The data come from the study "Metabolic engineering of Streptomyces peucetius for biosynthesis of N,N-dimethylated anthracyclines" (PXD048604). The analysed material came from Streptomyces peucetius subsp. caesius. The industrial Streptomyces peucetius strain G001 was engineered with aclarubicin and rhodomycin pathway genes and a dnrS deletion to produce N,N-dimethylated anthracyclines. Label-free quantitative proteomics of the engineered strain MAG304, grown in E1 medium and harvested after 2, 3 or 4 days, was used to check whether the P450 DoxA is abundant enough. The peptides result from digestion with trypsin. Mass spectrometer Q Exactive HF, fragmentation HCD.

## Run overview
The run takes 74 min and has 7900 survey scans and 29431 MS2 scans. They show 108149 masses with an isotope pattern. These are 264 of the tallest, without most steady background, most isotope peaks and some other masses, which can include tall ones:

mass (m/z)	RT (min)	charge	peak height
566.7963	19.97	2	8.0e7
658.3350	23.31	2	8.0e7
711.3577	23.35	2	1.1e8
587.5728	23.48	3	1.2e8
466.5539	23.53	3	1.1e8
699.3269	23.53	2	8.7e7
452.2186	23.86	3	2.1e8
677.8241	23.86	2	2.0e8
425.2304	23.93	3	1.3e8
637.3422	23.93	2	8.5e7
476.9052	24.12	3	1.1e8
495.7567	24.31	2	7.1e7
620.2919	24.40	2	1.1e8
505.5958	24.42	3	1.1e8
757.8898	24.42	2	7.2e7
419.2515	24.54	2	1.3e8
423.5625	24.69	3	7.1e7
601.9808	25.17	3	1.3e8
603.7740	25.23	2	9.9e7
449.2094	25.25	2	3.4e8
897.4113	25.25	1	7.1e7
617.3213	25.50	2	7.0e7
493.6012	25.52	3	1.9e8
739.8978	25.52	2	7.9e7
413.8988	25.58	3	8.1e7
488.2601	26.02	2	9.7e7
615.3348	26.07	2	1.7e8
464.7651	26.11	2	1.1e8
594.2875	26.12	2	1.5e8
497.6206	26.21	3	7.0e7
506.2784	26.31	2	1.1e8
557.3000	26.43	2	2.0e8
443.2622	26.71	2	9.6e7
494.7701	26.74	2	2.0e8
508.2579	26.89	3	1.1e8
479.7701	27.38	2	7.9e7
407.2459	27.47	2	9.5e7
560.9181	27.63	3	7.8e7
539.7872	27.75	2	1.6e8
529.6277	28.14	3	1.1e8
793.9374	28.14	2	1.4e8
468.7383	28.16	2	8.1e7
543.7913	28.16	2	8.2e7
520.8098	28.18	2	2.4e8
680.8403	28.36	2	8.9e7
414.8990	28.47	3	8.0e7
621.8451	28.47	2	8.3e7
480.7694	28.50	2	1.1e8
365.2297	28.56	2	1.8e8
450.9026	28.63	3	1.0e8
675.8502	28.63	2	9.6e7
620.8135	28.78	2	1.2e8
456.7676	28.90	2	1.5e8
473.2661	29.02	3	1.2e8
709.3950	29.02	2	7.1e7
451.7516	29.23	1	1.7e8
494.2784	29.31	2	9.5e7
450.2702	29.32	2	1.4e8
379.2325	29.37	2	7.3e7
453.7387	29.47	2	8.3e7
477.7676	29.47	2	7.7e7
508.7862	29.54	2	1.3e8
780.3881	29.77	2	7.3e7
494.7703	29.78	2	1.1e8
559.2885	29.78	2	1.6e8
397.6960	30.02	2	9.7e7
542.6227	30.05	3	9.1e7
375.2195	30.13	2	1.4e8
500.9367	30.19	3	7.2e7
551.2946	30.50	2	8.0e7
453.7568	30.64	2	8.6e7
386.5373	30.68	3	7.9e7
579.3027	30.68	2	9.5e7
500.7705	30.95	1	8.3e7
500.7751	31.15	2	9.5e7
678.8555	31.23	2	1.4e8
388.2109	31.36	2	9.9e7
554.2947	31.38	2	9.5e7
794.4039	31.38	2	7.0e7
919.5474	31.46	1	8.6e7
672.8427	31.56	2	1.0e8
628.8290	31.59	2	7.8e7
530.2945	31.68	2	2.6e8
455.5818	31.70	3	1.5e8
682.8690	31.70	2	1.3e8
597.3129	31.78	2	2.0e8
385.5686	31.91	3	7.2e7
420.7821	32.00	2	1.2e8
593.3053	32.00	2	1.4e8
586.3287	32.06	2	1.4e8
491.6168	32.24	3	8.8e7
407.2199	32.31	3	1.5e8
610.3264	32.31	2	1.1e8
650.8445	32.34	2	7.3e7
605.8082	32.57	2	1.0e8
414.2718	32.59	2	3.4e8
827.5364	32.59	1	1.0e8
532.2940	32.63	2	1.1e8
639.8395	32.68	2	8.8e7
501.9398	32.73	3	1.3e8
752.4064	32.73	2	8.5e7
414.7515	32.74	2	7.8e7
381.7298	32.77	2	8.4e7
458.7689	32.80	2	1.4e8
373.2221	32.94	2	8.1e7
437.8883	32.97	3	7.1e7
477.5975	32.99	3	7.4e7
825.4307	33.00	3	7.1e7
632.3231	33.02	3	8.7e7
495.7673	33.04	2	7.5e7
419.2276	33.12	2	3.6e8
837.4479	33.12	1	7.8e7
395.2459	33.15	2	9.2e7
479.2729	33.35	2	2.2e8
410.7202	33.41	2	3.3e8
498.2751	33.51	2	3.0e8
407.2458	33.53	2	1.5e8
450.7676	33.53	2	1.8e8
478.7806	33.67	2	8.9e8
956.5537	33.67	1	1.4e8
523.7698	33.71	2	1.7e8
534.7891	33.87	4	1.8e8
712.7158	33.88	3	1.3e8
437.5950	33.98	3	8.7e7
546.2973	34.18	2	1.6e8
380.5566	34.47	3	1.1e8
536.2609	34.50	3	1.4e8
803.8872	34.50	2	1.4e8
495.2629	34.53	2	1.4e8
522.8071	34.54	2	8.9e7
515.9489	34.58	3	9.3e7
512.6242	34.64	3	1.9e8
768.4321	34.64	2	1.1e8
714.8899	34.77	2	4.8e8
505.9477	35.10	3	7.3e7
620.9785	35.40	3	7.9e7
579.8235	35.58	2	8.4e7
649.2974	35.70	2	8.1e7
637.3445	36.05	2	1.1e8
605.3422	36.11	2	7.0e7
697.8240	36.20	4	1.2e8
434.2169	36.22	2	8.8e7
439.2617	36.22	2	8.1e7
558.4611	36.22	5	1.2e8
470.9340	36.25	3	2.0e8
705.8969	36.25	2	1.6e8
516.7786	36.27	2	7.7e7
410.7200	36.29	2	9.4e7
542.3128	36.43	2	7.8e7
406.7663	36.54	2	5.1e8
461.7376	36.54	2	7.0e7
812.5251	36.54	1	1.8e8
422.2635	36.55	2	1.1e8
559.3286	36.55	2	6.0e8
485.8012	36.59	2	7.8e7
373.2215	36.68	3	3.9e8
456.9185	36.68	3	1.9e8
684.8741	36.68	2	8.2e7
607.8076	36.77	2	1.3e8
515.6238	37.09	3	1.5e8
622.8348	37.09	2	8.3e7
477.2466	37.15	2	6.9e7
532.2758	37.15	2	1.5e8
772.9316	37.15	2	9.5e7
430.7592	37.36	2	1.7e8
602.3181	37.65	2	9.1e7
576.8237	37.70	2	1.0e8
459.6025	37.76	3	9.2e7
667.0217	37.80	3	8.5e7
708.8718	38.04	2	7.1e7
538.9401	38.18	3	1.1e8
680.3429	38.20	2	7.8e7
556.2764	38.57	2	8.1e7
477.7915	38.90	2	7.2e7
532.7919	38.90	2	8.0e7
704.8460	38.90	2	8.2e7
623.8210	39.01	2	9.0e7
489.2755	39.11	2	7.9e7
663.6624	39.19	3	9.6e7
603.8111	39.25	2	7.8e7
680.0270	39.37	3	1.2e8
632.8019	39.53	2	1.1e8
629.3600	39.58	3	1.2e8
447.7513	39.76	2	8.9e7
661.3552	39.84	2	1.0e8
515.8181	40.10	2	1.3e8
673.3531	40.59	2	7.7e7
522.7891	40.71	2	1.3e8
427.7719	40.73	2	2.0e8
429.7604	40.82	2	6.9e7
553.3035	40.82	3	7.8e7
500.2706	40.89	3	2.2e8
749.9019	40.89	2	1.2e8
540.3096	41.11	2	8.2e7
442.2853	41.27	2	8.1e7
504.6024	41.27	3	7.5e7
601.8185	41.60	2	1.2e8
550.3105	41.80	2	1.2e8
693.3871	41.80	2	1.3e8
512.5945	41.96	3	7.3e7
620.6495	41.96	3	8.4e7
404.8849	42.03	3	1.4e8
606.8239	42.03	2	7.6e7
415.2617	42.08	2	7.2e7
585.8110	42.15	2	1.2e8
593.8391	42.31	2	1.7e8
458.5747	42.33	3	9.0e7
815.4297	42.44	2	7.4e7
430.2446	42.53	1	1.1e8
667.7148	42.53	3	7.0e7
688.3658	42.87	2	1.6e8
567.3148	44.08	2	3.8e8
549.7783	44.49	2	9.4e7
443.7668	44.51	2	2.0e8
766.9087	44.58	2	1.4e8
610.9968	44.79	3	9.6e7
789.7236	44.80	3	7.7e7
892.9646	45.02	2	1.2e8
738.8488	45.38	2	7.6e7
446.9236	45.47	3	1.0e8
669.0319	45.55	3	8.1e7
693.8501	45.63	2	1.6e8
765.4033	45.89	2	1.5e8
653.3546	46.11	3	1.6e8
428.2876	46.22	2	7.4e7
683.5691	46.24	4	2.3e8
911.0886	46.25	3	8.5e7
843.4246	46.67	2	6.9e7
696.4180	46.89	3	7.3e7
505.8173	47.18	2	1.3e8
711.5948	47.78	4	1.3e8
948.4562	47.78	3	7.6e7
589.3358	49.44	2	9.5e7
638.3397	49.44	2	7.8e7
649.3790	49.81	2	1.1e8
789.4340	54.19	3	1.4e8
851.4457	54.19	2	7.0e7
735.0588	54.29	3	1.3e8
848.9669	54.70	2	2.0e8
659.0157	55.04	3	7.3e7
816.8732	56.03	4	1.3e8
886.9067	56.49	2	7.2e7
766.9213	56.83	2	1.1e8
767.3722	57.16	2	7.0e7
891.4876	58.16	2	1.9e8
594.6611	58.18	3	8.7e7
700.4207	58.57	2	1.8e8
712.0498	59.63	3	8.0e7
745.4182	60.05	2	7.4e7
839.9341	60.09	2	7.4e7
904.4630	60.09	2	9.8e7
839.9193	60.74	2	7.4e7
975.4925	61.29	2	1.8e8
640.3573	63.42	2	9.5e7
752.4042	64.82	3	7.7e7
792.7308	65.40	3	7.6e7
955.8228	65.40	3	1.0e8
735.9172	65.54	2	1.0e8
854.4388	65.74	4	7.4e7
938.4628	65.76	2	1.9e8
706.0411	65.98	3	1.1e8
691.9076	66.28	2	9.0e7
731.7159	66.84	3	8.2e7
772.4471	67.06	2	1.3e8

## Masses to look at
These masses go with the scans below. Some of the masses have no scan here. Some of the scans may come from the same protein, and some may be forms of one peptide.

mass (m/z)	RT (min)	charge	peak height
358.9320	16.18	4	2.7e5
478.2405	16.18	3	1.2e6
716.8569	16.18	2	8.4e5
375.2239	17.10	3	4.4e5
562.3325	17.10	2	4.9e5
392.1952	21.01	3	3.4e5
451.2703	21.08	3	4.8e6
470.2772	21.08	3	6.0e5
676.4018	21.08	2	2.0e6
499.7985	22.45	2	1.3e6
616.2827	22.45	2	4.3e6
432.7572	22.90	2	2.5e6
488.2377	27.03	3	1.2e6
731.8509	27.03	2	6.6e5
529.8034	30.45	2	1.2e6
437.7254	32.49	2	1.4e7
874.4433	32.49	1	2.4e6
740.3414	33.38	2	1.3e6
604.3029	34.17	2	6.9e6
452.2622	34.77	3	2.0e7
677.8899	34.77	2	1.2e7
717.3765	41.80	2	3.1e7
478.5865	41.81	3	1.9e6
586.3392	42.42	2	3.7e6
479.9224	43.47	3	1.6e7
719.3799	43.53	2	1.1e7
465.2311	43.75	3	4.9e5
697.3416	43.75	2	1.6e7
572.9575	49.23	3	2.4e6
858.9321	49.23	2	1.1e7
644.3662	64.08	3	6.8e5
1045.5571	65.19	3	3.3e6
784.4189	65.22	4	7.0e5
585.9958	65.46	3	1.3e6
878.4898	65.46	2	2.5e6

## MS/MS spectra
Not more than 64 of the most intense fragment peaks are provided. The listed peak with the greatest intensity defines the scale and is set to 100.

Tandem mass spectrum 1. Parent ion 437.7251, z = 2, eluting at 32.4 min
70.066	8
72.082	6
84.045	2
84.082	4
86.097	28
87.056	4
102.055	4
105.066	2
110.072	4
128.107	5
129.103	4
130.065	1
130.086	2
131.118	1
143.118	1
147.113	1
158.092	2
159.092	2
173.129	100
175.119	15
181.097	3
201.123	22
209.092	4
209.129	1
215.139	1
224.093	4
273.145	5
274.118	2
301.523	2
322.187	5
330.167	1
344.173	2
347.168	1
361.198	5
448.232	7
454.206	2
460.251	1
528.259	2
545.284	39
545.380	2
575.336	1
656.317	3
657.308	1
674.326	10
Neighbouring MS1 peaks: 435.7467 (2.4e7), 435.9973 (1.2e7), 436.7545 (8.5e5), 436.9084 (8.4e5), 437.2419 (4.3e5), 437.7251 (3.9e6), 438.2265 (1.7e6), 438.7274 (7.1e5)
First choice: SIEPSWR (prob. 99%)
From: Glucose-1-phosphate thymidylyltransferase (OGH68_11775, A0ABY6I525)
Peak assignments: 173.13 a2, 545.28 y4, 86.10 imm L/I, 201.12 b2, 175.12 y1, 674.33 y5, 70.07 imm P, 448.23 y3, 361.20 y2, 273.15 y4++, 102.06 imm E, 656.32 y5-H2O, 84.05 imm E-H2O, 159.09 imm W, 158.09 y1-NH3, 344.17 y2-NH3, 528.26 y4-NH3, 274.12 int SW, 330.17 b3

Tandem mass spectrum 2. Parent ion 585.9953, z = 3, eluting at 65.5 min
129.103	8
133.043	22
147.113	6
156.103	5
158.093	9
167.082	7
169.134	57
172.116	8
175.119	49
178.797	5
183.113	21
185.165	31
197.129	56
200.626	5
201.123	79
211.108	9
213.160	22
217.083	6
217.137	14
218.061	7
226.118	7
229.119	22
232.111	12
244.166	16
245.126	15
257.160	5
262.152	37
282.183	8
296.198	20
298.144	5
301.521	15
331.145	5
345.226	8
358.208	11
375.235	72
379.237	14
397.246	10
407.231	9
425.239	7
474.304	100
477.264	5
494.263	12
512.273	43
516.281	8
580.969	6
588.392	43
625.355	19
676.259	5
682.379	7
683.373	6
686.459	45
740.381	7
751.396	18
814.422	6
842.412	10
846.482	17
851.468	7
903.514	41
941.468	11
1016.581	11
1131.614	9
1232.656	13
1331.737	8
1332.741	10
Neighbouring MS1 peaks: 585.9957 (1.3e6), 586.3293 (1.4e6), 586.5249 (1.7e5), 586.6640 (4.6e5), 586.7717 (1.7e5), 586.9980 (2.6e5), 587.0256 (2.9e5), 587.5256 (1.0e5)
First choice: EVPVVTDLGC(+57.02)VLVLSR (prob. 99%)
Peak assignments: 474.30 y4, 201.12 a2, 375.24 y3, 169.13 int VP-CO, 197.13 int VP, 175.12 y1, 686.46 y6, 512.27 int PVVTD, 903.51 y8, 262.15 y2, 185.17 int VL-CO, 229.12 b2, 133.04 imm C(cam), 213.16 int VL, 296.20 int VPV, 625.36 b6, 846.48 y7, 245.13 y2-NH3, 1232.66 y11, 1016.58 y9, 358.21 y3-NH3, 1332.74 y12 iso1, 397.25 a4, 407.23 b4-H2O, 158.09 y1-NH3, 211.11 b2-H2O, 1131.61 y10, 1331.74 y12, 740.38 b7, 425.24 b4, 218.06 int GC(+57.02), 217.08 int TD, 331.15 int LGC(+57.02)

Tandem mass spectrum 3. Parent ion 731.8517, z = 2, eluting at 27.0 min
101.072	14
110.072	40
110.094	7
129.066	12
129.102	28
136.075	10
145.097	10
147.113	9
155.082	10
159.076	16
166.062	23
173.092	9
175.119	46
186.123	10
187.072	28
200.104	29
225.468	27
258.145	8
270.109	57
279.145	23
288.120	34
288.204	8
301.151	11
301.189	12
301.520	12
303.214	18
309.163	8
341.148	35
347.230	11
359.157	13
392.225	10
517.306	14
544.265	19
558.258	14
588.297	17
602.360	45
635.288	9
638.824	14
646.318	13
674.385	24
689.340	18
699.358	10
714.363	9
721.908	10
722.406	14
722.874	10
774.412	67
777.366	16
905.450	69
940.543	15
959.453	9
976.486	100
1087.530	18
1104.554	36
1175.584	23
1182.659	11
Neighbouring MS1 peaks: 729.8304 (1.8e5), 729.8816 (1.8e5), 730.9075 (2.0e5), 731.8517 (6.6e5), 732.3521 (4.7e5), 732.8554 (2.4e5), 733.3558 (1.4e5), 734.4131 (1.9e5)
First choice: DATAQAMGDVAERK (prob. 99%)
Peak assignments: 976.49 y9, 905.45 y8, 774.41 y7, 270.11 b3-H2O, 602.36 y5, 1104.55 y10, 341.15 b4-H2O, 288.12 b3, 200.10 int AQ, 187.07 b2, 129.10 y1-H2O, 1175.58 y11, 544.27 y10-NH3++, 1087.53 y10-NH3, 303.21 y2, 588.30 y11++, 159.08 a2, 638.82 y12++, 558.26 b6, 101.07 imm Q, 359.16 b4, 301.15 int TAQ, 145.10 int AT-CO, 155.08 int AT-H2O, 147.11 y1, 173.09 int AT

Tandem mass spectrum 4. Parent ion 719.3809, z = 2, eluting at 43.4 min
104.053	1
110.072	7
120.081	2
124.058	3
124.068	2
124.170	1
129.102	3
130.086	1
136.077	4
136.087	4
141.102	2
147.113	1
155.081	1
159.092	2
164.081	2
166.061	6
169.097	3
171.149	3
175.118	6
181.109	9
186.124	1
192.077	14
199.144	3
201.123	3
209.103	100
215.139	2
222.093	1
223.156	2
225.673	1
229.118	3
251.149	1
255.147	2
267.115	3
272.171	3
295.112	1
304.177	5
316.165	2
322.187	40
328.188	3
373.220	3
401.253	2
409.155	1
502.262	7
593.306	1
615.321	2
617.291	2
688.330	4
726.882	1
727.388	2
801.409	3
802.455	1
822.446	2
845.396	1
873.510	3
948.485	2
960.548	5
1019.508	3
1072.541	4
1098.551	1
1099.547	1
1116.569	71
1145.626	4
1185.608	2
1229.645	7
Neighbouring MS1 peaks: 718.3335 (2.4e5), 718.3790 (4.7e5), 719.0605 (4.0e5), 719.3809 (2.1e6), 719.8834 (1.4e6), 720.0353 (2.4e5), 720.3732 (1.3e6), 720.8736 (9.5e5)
First choice: AHIPAFLADETPR (prob. 99%)
Peak assignments: 209.10 b2, 1116.57 y10, 322.19 b3, 181.11 a2, 502.26 y4, 1229.65 y11, 110.07 imm H, 175.12 y1, 304.18 b3-H2O, 688.33 y6, 1019.51 y9, 801.41 y7, 169.10 int PA, 373.22 y3, 272.17 y2, 316.17 int PAF, 948.49 y8, 223.16 int HI-CO, 255.15 y2-NH3, 617.29 y5, 615.32 y11++, 141.10 int PA-CO, 120.08 imm F, 1099.55 y10-NH3, 251.15 int HI, 1098.55 y10-H2O

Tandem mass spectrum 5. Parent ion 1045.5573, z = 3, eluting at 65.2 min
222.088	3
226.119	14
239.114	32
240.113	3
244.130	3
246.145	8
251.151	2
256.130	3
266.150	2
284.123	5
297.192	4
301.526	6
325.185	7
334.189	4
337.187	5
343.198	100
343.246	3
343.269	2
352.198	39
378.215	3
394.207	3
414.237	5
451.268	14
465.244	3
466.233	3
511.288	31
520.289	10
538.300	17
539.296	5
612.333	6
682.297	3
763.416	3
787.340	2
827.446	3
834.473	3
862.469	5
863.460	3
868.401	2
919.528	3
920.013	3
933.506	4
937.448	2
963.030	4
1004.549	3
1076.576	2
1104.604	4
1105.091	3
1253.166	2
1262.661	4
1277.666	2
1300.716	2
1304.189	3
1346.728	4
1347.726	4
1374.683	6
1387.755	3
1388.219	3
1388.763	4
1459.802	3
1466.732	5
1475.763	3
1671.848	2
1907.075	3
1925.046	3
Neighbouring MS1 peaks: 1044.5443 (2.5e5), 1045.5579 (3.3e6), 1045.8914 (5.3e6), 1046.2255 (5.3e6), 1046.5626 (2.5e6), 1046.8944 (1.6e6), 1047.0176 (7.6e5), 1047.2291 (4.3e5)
First choice: THLVSPQVAAATAVLGHLASPADLSDTPAPAGV (prob. 99%)
Peak assignments: 343.20 y4, 352.20 b3, 239.11 b2, 511.29 y6, 538.30 b5, 226.12 int PQ, 451.27 b4, 520.29 b5-H2O, 246.15 y3, 325.19 y4-H2O, 612.33 y7, 284.12 int PAD, 337.19 int PAPA, 414.24 y5, 862.47 b8, 963.03 b20++, 933.51 b9, 1347.73 b14 iso1, 1346.73 b14, 1104.60 b23++, 334.19 b3-H2O, 1907.08 b20-H2O, 256.13 int ASP, 394.21 int PAPAG, 1304.19 b27-NH3++, 244.13 int AAT, 827.45 b17++, 919.53 b19++, 1388.22 b29-NH3++, 763.42 b7, 1459.80 b15, 1004.55 b10, 1925.05 b20, 266.15 int PAP, 1253.17 b26-H2O++, 251.15 int HL

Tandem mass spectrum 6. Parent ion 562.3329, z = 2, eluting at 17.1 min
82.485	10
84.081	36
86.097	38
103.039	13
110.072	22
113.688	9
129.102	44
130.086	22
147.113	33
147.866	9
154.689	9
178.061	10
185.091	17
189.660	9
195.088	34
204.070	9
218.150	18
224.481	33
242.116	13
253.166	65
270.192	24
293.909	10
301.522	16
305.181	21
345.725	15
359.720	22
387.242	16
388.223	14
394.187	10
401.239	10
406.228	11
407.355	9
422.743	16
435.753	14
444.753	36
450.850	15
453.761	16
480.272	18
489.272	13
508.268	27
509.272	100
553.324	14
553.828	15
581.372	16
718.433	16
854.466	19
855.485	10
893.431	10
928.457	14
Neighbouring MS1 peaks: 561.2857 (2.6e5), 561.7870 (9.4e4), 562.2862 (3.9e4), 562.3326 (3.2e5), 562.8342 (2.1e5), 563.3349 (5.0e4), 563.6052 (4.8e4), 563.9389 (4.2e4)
First choice: LRPITHTSAK (prob. 99%)
From: Glucose-1-phosphate thymidylyltransferase (OGH68_11775, A0ABY6I525)
Peak assignments: 253.17 b2-NH3, 129.10 y1-H2O, 86.10 imm L/I, 84.08 imm K-NH3, 444.75 b8-H2O++, 147.11 y1, 270.19 b2, 359.72 b6++, 110.07 imm H, 130.09 y1-NH3, 305.18 y3, 854.47 y8, 480.27 b9-H2O++, 218.15 y2, 581.37 b5, 718.43 b6, 453.76 b8++, 553.83 p-NH3++, 388.22 y4-H2O, 553.32 p-H2O++, 489.27 b9++, 406.23 y4, 401.24 b7-H2O++

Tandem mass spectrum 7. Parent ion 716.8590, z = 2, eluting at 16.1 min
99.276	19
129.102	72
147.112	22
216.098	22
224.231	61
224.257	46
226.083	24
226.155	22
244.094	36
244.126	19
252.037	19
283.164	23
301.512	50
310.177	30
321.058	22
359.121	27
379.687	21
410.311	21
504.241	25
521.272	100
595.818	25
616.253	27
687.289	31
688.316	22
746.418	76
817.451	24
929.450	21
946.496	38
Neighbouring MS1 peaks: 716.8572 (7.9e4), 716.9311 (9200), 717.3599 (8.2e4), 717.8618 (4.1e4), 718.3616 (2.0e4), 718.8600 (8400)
First choice: NEDKEAPKPNYK (prob. 99%)
Peak assignments: 521.27 y4, 746.42 y6, 129.10 y1-H2O, 946.50 y8, 244.09 b2, 687.29 b6, 310.18 y2, 359.12 b3, 616.25 b5, 504.24 y4-NH3, 226.08 b2-H2O, 817.45 y7, 147.11 y1, 216.10 a2, 226.16 int PK, 244.13 int DK

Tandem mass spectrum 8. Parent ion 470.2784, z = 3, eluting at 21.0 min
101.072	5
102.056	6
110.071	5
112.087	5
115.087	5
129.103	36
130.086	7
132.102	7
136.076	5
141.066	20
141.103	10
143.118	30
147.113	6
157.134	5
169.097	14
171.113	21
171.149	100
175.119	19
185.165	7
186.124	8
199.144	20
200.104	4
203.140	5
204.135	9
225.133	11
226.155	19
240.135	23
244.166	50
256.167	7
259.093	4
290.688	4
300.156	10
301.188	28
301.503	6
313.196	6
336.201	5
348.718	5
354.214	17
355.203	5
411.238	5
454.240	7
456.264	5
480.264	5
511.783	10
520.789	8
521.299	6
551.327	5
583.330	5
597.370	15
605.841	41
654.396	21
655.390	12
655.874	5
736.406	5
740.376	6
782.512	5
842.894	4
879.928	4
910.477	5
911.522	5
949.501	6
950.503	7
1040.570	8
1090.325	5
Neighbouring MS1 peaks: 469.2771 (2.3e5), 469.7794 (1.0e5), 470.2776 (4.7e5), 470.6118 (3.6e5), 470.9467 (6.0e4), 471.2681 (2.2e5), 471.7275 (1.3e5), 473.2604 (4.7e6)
First choice: VVGLEEK(+57.02)PKQPK (prob. 40%); else VVGLEEKPK(+57.02)QPK (prob. 25%); else VVGLEE(+57.02)KPKQPK (prob. 10%)
Localization is not certain.
From: Glucose-1-phosphate thymidylyltransferase (OGH68_11775, A0ABY6I525), if the peptide is right
Peak assignments under the best match: 171.15 a2, 244.17 y2, 605.84 y10++, 129.10 y1-H2O, 199.14 b2, 226.16 y2-H2O, 354.21 y3-H2O, 597.37 y5, 511.78 y8-H2O++, 300.16 int GLE, 1040.57 y8, 520.79 y8++, 256.17 b3, 130.09 y1-NH3, 102.06 imm E, 147.11 y1, 355.20 y3-NH3, 101.07 imm Q, 456.26 y7++, 583.33 b10++, 911.52 y7

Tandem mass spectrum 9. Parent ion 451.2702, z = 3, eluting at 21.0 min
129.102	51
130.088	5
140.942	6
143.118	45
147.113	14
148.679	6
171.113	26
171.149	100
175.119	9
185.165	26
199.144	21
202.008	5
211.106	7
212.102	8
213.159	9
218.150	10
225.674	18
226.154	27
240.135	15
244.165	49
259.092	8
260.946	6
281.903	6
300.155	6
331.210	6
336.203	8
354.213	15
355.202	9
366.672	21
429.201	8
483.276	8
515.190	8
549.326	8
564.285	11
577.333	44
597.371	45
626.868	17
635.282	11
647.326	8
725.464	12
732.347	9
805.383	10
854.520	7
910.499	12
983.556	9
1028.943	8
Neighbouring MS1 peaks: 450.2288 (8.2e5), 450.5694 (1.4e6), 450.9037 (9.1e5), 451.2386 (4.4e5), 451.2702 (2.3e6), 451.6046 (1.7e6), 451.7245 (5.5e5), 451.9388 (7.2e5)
First choice: VVGLEEKPKQPK (prob. 99%)
From: Glucose-1-phosphate thymidylyltransferase (OGH68_11775, A0ABY6I525)
Peak assignments: 171.15 a2, 129.10 y1-H2O, 244.17 y2, 597.37 y5, 143.12 int GL-CO, 577.33 y10++, 226.15 y2-H2O, 171.11 int GL, 199.14 b2, 626.87 y11++, 354.21 y3-H2O, 147.11 y1, 725.46 y6, 983.56 y8, 355.20 y3-NH3, 429.20 int GLEE, 259.09 int EE, 483.28 y8-H2O++, 854.52 y7, 300.16 int GLE, 130.09 y1-NH3

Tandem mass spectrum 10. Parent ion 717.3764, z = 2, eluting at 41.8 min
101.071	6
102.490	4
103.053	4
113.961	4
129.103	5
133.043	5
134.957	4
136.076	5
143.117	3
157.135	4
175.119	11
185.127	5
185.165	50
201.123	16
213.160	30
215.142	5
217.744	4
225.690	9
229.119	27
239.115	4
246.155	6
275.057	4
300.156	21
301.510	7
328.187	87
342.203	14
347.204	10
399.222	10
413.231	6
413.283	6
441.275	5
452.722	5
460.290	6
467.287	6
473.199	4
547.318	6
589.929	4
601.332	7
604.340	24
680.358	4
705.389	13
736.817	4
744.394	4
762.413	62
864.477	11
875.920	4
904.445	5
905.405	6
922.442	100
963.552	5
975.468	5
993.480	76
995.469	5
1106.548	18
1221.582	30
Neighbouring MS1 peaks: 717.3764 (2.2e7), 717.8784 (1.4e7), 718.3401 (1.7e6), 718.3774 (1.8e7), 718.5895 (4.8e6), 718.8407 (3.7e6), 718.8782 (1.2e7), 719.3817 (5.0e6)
First choice: VLDLAC(+57.02)GTGSITAR (prob. 99%)
Peak assignments: 922.44 y9, 328.19 b3, 993.48 y10, 762.41 y8, 185.17 a2, 213.16 b2, 1221.58 y12, 229.12 int LD, 604.34 y6, 300.16 int DLA, 1106.55 y11, 201.12 int SI, 342.20 int LDL, 705.39 y7, 175.12 y1, 347.20 y3, 905.41 y9-NH3, 547.32 y5, 246.16 y2, 460.29 y4, 975.47 y10-H2O, 441.28 b4, 185.13 int LA, 452.72 y9-H2O++, 133.04 imm C(cam), 744.39 y8-H2O, 157.14 int LA-CO

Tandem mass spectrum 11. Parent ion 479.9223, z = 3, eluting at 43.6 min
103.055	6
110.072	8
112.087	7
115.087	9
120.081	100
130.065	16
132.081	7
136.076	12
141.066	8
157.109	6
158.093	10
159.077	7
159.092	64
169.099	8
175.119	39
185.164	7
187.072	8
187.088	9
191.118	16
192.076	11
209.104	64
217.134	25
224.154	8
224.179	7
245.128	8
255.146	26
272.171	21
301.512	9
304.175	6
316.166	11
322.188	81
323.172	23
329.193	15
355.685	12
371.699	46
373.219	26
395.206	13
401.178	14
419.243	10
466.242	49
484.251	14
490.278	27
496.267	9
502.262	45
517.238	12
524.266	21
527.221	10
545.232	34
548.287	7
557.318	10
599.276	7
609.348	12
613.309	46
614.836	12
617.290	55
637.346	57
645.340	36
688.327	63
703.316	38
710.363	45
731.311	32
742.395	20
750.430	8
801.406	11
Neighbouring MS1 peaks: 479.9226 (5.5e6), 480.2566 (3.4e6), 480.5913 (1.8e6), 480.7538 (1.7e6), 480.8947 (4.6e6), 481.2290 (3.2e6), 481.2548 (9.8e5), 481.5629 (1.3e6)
Same neutral mass as scan 4, at another charge and at about the same time. The peaks in common include scan 4's b3, y1, y2, y3, y4, y5, y6 and y7.
First choice: AHIPAFLADETPR (prob. 99%)
Peak assignments: 120.08 imm F, 322.19 b3, 209.10 b2, 688.33 y6, 637.35 b6, 617.29 y5, 502.26 y4, 175.12 y1, 490.28 b5, 373.22 y3, 255.15 y2-NH3, 272.17 y2, 524.27 b10-H2O++, 484.25 y4-H2O, 609.35 a6, 801.41 y7, 316.17 int PAF, 419.24 b4, 158.09 y1-NH3, 169.10 int PA, 750.43 b7, 187.07 int AD, 110.07 imm H, 159.08 int AD-CO, 112.09 imm R-NH3, 599.28 y5-H2O, 304.18 b3-H2O, 157.11 y1-H2O
Likely co-fragmented peptide: REDGSWPFAGYR, charge 3, m/z 480.89; its peaks: 395.21 y3, 401.18 b3, 466.24 y4, 545.23 b5, 613.31 y5, 710.36 y6, 731.31 b6

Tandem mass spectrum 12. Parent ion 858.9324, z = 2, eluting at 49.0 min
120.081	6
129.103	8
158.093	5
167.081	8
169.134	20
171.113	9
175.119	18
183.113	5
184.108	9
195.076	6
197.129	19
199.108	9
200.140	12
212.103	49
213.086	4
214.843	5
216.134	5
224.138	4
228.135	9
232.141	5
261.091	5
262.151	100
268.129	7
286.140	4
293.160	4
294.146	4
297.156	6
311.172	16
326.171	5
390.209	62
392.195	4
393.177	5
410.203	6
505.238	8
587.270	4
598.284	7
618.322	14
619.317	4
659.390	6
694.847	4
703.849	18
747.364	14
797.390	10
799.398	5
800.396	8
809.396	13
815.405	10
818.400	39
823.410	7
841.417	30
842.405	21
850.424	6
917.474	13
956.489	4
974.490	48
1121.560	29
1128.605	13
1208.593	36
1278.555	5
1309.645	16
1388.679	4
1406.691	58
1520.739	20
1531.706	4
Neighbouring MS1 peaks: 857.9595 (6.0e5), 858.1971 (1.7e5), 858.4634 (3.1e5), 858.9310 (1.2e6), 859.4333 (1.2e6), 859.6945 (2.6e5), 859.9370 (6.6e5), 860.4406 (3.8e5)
First choice: VPNPTSFGVAELDGTGR (prob. 99%)
From: Glucose-1-phosphate thymidylyltransferase (OGH68_11775, A0ABY6I525)
Peak assignments: 390.21 y4, 1406.69 y14, 212.10 int PN, 974.49 y10, 818.40 y8, 1208.59 y12, 1121.56 y11, 1520.74 y15, 169.13 a2, 197.13 b2, 703.85 y14++, 175.12 y1, 311.17 b3, 1309.65 y13, 747.36 y7, 618.32 y6, 917.47 y9, 809.40 y16++, 228.14 int GVA, 199.11 int PT, 184.11 int PN-CO, 171.11 int VA, 800.40 b8, 505.24 y5, 268.13 int PTS-H2O, 850.42 p-NH3++, 410.20 int PNPT, 120.08 imm F, 232.14 y2, 158.09 y1-NH3, 393.18 int TSFG, 293.16 b3-H2O, 694.85 y14-H2O++, 286.14 int PTS, 1388.68 y14-H2O, 294.15 b3-NH3, 956.49 y10-H2O

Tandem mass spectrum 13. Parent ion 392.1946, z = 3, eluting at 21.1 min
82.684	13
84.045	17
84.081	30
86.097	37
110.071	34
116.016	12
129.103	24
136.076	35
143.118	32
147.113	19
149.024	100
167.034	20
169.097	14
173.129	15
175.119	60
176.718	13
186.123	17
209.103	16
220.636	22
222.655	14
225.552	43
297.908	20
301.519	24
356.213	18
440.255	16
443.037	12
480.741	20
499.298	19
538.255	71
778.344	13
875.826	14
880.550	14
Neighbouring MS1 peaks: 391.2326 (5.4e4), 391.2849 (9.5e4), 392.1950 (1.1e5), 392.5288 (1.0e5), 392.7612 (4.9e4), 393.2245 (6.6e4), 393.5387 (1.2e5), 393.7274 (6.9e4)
First choice: VDEEEELRR (prob. 65%)
Peak assignments: 538.26 y8++, 175.12 y1, 86.10 imm L/I, 480.74 y7++, 84.05 imm E-H2O, 222.66 y3++

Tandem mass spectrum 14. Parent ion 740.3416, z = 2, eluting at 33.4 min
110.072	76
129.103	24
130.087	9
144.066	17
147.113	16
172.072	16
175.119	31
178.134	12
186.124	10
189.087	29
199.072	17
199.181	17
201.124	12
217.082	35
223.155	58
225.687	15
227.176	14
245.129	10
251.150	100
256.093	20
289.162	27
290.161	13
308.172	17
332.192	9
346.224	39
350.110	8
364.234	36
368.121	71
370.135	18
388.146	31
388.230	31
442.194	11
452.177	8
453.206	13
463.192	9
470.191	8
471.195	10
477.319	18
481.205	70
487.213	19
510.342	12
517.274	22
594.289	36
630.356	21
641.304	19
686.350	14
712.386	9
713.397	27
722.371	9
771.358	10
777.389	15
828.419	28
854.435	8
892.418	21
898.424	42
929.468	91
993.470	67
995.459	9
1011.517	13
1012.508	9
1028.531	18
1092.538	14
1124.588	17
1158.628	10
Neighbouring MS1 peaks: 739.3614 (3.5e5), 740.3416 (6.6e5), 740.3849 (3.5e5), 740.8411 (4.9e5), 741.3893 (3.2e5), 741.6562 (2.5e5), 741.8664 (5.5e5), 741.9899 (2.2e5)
First choice: DTGNVTDM(+15.99)LEVNR (prob. 99%)
From: Glucose-1-phosphate thymidylyltransferase (OGH68_11775, A0ABY6I525)
Peak assignments: 929.47 y8-CH4SO, 993.47 y8, 217.08 b2, 175.12 y1, 388.23 y3, 388.15 b4, 189.09 a2, 828.42 y7-CH4SO, 289.16 y2, 713.40 y6-CH4SO, 517.27 y4, 892.42 y7, 630.36 y5, 256.09 b3-H2O, 487.21 b5, 1028.53 y9-CH4SO, 370.14 b4-H2O, 199.07 b2-H2O, 777.39 y6, 1092.54 y9, 470.19 b5-NH3

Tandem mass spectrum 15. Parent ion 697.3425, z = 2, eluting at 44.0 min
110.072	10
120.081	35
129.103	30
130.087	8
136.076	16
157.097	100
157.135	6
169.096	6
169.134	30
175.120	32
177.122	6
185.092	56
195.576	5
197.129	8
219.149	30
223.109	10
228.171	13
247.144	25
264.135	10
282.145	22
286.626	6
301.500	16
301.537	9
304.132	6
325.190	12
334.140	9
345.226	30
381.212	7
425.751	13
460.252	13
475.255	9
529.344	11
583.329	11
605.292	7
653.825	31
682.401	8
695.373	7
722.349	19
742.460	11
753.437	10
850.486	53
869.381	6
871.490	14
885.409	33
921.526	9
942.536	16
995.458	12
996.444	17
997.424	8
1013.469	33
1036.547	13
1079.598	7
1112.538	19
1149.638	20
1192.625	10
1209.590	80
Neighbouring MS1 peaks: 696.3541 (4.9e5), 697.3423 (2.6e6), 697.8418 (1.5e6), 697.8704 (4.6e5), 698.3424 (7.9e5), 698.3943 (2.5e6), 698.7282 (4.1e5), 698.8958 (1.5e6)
First choice: SPPVQYFDDVAR (prob. 99%)
Peak assignments: 157.10 a2, 1209.59 y10, 185.09 b2, 120.08 imm F, 1013.47 y8, 885.41 y7, 175.12 y1, 653.83 y11++, 345.23 y3, 169.13 int PV-CO, 282.15 b3, 1112.54 y9, 722.35 y6, 996.44 y8-NH3, 136.08 imm Y, 460.25 y4, 995.46 y8-H2O, 325.19 int PVQ, 264.14 b3-H2O, 197.13 int PV, 381.21 b4, 605.29 y10++
Likely co-fragmented peptide: TTSYAENVVALAR, charge 2, m/z 697.87; its peaks: 529.34 y5, 742.46 y7, 942.54 y9, 1192.63 y11

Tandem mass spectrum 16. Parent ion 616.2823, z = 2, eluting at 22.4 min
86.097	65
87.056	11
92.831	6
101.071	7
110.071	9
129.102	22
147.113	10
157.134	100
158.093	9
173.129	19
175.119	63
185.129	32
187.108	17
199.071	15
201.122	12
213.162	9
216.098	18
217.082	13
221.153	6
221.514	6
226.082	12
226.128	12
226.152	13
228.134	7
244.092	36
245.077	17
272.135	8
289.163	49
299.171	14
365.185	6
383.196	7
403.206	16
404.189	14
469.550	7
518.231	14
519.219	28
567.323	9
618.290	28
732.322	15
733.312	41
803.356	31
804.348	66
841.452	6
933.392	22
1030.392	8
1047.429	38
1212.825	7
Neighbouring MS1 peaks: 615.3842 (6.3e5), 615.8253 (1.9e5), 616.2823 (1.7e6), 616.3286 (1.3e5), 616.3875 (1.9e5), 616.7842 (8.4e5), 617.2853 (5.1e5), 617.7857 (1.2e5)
First choice: unknown

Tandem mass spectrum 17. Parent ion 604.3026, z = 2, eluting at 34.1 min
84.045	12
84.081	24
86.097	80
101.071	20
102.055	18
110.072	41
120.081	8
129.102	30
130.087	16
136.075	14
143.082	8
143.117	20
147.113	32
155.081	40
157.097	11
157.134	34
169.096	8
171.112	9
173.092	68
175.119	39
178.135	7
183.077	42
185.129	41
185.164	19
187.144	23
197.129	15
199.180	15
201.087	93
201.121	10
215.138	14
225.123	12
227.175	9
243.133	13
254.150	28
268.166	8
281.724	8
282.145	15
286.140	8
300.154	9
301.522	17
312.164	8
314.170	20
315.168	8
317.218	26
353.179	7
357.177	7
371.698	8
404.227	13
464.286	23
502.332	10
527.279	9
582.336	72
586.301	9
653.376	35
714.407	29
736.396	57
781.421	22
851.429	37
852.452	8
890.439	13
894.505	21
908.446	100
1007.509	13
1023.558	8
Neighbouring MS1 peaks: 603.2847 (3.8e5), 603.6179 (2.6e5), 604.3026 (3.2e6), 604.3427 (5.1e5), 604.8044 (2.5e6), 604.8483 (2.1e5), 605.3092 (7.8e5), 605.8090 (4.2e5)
First choice: EAVGDGSQFGIK (prob. 99%)
From: Glucose-1-phosphate thymidylyltransferase (OGH68_11775, A0ABY6I525)
Peak assignments: 908.45 y9, 201.09 b2, 86.10 imm L/I, 173.09 a2, 736.40 y7, 183.08 b2-H2O, 851.43 y8, 147.11 y1, 129.10 y1-H2O, 317.22 y3, 84.08 imm K-NH3, 464.29 y4, 143.12 int AV-CO, 101.07 imm Q, 102.06 a1, 130.09 y1-NH3, 282.15 b3-H2O, 1007.51 y10, 890.44 y9-H2O, 84.05 imm E-H2O, 157.10 int VG, 171.11 int AV, 300.15 b3, 120.08 imm F, 357.18 b4

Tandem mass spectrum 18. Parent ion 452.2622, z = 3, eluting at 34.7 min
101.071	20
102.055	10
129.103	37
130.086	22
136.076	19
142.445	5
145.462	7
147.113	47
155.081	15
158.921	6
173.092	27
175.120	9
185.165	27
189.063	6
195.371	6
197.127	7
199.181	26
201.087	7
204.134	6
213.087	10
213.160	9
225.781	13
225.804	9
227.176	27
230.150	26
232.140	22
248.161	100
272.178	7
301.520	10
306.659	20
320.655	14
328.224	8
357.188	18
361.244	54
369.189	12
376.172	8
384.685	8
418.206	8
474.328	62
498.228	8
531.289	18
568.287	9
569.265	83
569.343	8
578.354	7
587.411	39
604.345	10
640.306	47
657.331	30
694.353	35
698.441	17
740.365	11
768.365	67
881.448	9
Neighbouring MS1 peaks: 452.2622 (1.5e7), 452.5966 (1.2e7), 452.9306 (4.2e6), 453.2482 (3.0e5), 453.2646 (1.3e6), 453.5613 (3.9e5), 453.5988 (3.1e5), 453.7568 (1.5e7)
First choice: AERPDAQILLTK (prob. 99%)
From: Glucose-1-phosphate thymidylyltransferase (OGH68_11775, A0ABY6I525)
Peak assignments: 248.16 y2, 569.27 b5, 768.37 b7, 474.33 y4, 361.24 y3, 640.31 b6, 147.11 y1, 587.41 y5, 129.10 y1-H2O, 227.18 int IL, 173.09 a2, 199.18 int IL-CO, 230.15 y2-H2O, 130.09 y1-NH3, 101.07 imm Q, 357.19 b3, 698.44 y6-NH3, 320.66 b6++, 369.19 int RPD, 740.37 a7, 213.09 int PD, 102.06 imm E, 881.45 b8, 376.17 b7-NH3++, 498.23 int ERPD, 384.69 b7++, 328.22 int LLT, 201.09 b2

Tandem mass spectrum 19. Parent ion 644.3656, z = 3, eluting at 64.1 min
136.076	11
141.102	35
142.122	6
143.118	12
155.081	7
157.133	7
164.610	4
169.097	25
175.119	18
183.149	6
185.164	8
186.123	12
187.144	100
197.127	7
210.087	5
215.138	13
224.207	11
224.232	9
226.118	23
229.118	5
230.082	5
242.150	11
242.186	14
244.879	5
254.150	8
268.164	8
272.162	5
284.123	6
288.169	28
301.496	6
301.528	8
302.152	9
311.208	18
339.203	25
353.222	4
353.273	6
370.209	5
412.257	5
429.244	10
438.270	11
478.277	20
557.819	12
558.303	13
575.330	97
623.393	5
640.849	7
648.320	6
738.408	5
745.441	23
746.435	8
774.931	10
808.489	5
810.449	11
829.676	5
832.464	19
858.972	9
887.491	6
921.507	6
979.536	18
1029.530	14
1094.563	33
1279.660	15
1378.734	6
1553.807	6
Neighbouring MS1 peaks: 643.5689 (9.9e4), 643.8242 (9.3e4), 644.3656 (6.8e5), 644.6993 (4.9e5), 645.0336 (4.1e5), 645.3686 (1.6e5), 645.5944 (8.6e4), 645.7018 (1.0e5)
First choice: TLPAGLVK(+57.02)DFSGLPGFVR (prob. 75%)
Peak assignments: 187.14 a2, 575.33 y5, 141.10 int PA-CO, 1094.56 y10, 288.17 y5++, 169.10 int PA, 339.20 int LPAG, 226.12 int PAG, 745.44 y7, 478.28 y4, 832.46 y8, 979.54 y9, 175.12 y1, 215.14 b2, 558.30 y5-NH3, 810.45 y15++, 242.15 int AGL, 438.27 int PAGLV, 774.93 y14++, 858.97 y16++, 302.15 int PGF, 268.16 int GLP, 197.13 b2-H2O, 155.08 int PG

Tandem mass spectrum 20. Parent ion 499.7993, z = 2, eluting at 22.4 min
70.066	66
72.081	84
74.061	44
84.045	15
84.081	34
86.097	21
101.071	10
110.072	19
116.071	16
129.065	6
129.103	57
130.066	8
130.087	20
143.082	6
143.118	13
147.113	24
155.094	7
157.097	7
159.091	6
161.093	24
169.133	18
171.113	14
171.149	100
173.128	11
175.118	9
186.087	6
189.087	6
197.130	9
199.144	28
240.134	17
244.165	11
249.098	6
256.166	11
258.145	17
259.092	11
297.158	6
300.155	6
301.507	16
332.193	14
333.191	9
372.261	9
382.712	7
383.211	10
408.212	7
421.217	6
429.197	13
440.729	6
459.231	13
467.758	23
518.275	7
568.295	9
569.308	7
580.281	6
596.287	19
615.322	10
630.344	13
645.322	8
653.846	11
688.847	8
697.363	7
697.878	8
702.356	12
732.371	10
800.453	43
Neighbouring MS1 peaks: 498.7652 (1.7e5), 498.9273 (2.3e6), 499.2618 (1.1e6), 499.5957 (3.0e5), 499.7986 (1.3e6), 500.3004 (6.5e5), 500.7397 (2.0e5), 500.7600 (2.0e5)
Compared with scan 9, the neutral mass is about 353.20 Da lighter. Shared peaks include that scan's b2, y1 and y2. Moved by the same mass: that scan's y6 to 372.26 (y3 here), y8 to 630.34 (y5 here).
First choice: VVGLEEKPK (prob. 99%)
From: Glucose-1-phosphate thymidylyltransferase (OGH68_11775, A0ABY6I525)
Peak assignments: 171.15 a2, 72.08 imm V, 70.07 imm P, 129.10 y1-H2O, 800.45 y7, 84.08 imm K-NH3, 199.14 b2, 147.11 y1, 86.10 imm L/I, 130.09 y1-NH3, 84.05 imm E-H2O, 429.20 int GLEE, 630.34 y5, 256.17 b3, 244.17 y2, 372.26 y3, 300.16 int GLE
Likely co-fragmented peptide: TSGGRHPVSPWGQK, charge 3, m/z 498.59; its peaks: 189.09 b2, 332.19 y3, 459.23 b5, 518.28 y4, 596.29 b6, 615.32 y5, 702.36 y6

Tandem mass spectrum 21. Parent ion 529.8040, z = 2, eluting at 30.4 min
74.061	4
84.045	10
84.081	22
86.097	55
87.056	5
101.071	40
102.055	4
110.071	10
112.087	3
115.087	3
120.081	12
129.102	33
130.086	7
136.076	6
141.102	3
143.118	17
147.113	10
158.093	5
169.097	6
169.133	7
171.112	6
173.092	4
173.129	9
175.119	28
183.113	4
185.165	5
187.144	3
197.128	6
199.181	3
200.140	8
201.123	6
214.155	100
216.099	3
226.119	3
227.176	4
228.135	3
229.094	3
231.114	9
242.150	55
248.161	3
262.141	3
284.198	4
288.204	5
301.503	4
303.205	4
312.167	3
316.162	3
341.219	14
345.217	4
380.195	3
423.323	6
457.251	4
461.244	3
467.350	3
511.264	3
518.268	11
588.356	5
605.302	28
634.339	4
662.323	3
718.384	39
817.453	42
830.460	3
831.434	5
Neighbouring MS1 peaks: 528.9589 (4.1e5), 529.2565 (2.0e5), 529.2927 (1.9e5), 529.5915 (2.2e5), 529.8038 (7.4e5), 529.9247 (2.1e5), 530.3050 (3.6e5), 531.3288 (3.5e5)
First choice: (+57.02)-ALVLSGGAGTR (prob. 65%)
From: Glucose-1-phosphate thymidylyltransferase (OGH68_11775, A0ABY6I525), if the peptide is right
Peak assignments: 214.16 a2, 86.10 imm L/I, 242.15 b2, 817.45 y9, 101.07 a1, 718.38 y8, 605.30 y7, 175.12 y1, 341.22 b3, 518.27 y6, 173.13 int LS-CO, 201.12 int LS, 158.09 y1-NH3, 183.11 int LS-H2O, 74.06 imm T, 316.16 y3-NH3, 461.24 y5, 112.09 imm R-NH3

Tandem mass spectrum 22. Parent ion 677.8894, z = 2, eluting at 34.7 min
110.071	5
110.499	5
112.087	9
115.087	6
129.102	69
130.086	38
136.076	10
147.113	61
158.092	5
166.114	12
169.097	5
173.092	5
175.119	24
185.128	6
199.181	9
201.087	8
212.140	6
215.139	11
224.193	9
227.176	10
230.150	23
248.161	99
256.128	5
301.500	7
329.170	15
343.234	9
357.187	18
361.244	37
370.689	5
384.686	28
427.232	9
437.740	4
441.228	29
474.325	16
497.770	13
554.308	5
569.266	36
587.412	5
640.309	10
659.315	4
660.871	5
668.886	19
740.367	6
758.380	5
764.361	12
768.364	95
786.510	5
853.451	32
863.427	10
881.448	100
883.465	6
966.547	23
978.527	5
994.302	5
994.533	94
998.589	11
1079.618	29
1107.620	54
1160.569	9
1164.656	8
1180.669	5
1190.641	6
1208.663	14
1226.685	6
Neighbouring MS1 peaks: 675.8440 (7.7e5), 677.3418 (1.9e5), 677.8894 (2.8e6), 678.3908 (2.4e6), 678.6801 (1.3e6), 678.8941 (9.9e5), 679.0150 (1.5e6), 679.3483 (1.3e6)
The same neutral mass as scan 18, in a different charge state and at about the same time. Shared peaks include that scan's b7, b7++, b8, y1, y2, y3, y4 and y5.
First choice: AERPDAQILLTK (prob. 99%)
From: Glucose-1-phosphate thymidylyltransferase (OGH68_11775, A0ABY6I525)
Peak assignments: 881.45 b8, 248.16 y2, 768.36 b7, 994.53 b9, 129.10 y1-H2O, 147.11 y1, 1107.62 b10, 130.09 y1-NH3, 361.24 y3, 569.27 b5, 853.45 a8, 441.23 b8++, 1079.62 a10, 384.69 b7++, 230.15 y2-H2O, 668.89 p-H2O++, 357.19 b3, 474.33 y4, 1208.66 b11, 497.77 b9++, 215.14 int LT, 998.59 y9, 640.31 b6, 227.18 int IL, 112.09 imm R-NH3, 199.18 int IL-CO, 343.23 y3-H2O, 201.09 b2, 740.37 a7, 173.09 a2, 1180.67 a11, 786.51 y7, 554.31 b10++, 587.41 y5

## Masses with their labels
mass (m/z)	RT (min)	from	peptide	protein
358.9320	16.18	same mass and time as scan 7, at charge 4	NEDKEAPKPNYK	-
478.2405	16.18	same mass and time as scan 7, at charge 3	NEDKEAPKPNYK	-
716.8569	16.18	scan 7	NEDKEAPKPNYK	-
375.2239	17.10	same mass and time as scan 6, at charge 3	LRPITHTSAK	Glucose-1-phosphate thymidylyltransferase (A0ABY6I525)
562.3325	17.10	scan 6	LRPITHTSAK	Glucose-1-phosphate thymidylyltransferase (A0ABY6I525)
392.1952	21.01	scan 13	VDEEEELRR (uncertain)	-
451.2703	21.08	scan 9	VVGLEEKPKQPK	Glucose-1-phosphate thymidylyltransferase (A0ABY6I525)
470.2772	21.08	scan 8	VVGLEEK(+57.02)PKQPK (only a guess)	Glucose-1-phosphate thymidylyltransferase (A0ABY6I525), if the peptide is right
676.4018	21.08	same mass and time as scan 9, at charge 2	VVGLEEKPKQPK	Glucose-1-phosphate thymidylyltransferase (A0ABY6I525)
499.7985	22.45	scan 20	VVGLEEKPK	Glucose-1-phosphate thymidylyltransferase (A0ABY6I525)
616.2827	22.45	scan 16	unassigned	-
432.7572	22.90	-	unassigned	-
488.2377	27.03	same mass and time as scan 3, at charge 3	DATAQAMGDVAERK	-
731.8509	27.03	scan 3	DATAQAMGDVAERK	-
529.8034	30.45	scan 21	(+57.02)-ALVLSGGAGTR (uncertain)	Glucose-1-phosphate thymidylyltransferase (A0ABY6I525), if the peptide is right
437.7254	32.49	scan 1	SIEPSWR	Glucose-1-phosphate thymidylyltransferase (A0ABY6I525)
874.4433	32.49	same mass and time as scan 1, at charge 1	SIEPSWR	Glucose-1-phosphate thymidylyltransferase (A0ABY6I525)
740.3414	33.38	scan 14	DTGNVTDM(+15.99)LEVNR	Glucose-1-phosphate thymidylyltransferase (A0ABY6I525)
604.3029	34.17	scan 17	EAVGDGSQFGIK	Glucose-1-phosphate thymidylyltransferase (A0ABY6I525)
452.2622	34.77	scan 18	AERPDAQILLTK	Glucose-1-phosphate thymidylyltransferase (A0ABY6I525)
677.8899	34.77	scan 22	AERPDAQILLTK	Glucose-1-phosphate thymidylyltransferase (A0ABY6I525)
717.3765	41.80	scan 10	VLDLAC(+57.02)GTGSITAR	-
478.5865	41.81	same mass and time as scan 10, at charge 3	VLDLAC(+57.02)GTGSITAR	-
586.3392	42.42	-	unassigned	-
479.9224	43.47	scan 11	AHIPAFLADETPR	-
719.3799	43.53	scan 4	AHIPAFLADETPR	-
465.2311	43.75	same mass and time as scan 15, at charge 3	SPPVQYFDDVAR	-
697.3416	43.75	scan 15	SPPVQYFDDVAR	-
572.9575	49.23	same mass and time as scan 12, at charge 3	VPNPTSFGVAELDGTGR	Glucose-1-phosphate thymidylyltransferase (A0ABY6I525)
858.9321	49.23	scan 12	VPNPTSFGVAELDGTGR	Glucose-1-phosphate thymidylyltransferase (A0ABY6I525)
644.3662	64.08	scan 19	TLPAGLVK(+57.02)DFSGLPGFVR (uncertain)	-
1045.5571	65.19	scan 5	THLVSPQVAAATAVLGHLASPADLSDTPAPAGV	-
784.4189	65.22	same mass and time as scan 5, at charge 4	THLVSPQVAAATAVLGHLASPADLSDTPAPAGV	-
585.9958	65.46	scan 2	EVPVVTDLGC(+57.02)VLVLSR	-
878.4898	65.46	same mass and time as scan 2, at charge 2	EVPVVTDLGC(+57.02)VLVLSR	-

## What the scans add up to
- Scans 1, 6, 9, 12, 14, 17, 18, 20 and 22: 8 peptides of Glucose-1-phosphate thymidylyltransferase (OGH68_11775, A0ABY6I525). These scans cover residues 14-23, 62-73, 123-163, 184-190 and 220-232 of its 355 residues. Scans 8 and 21 may belong here too.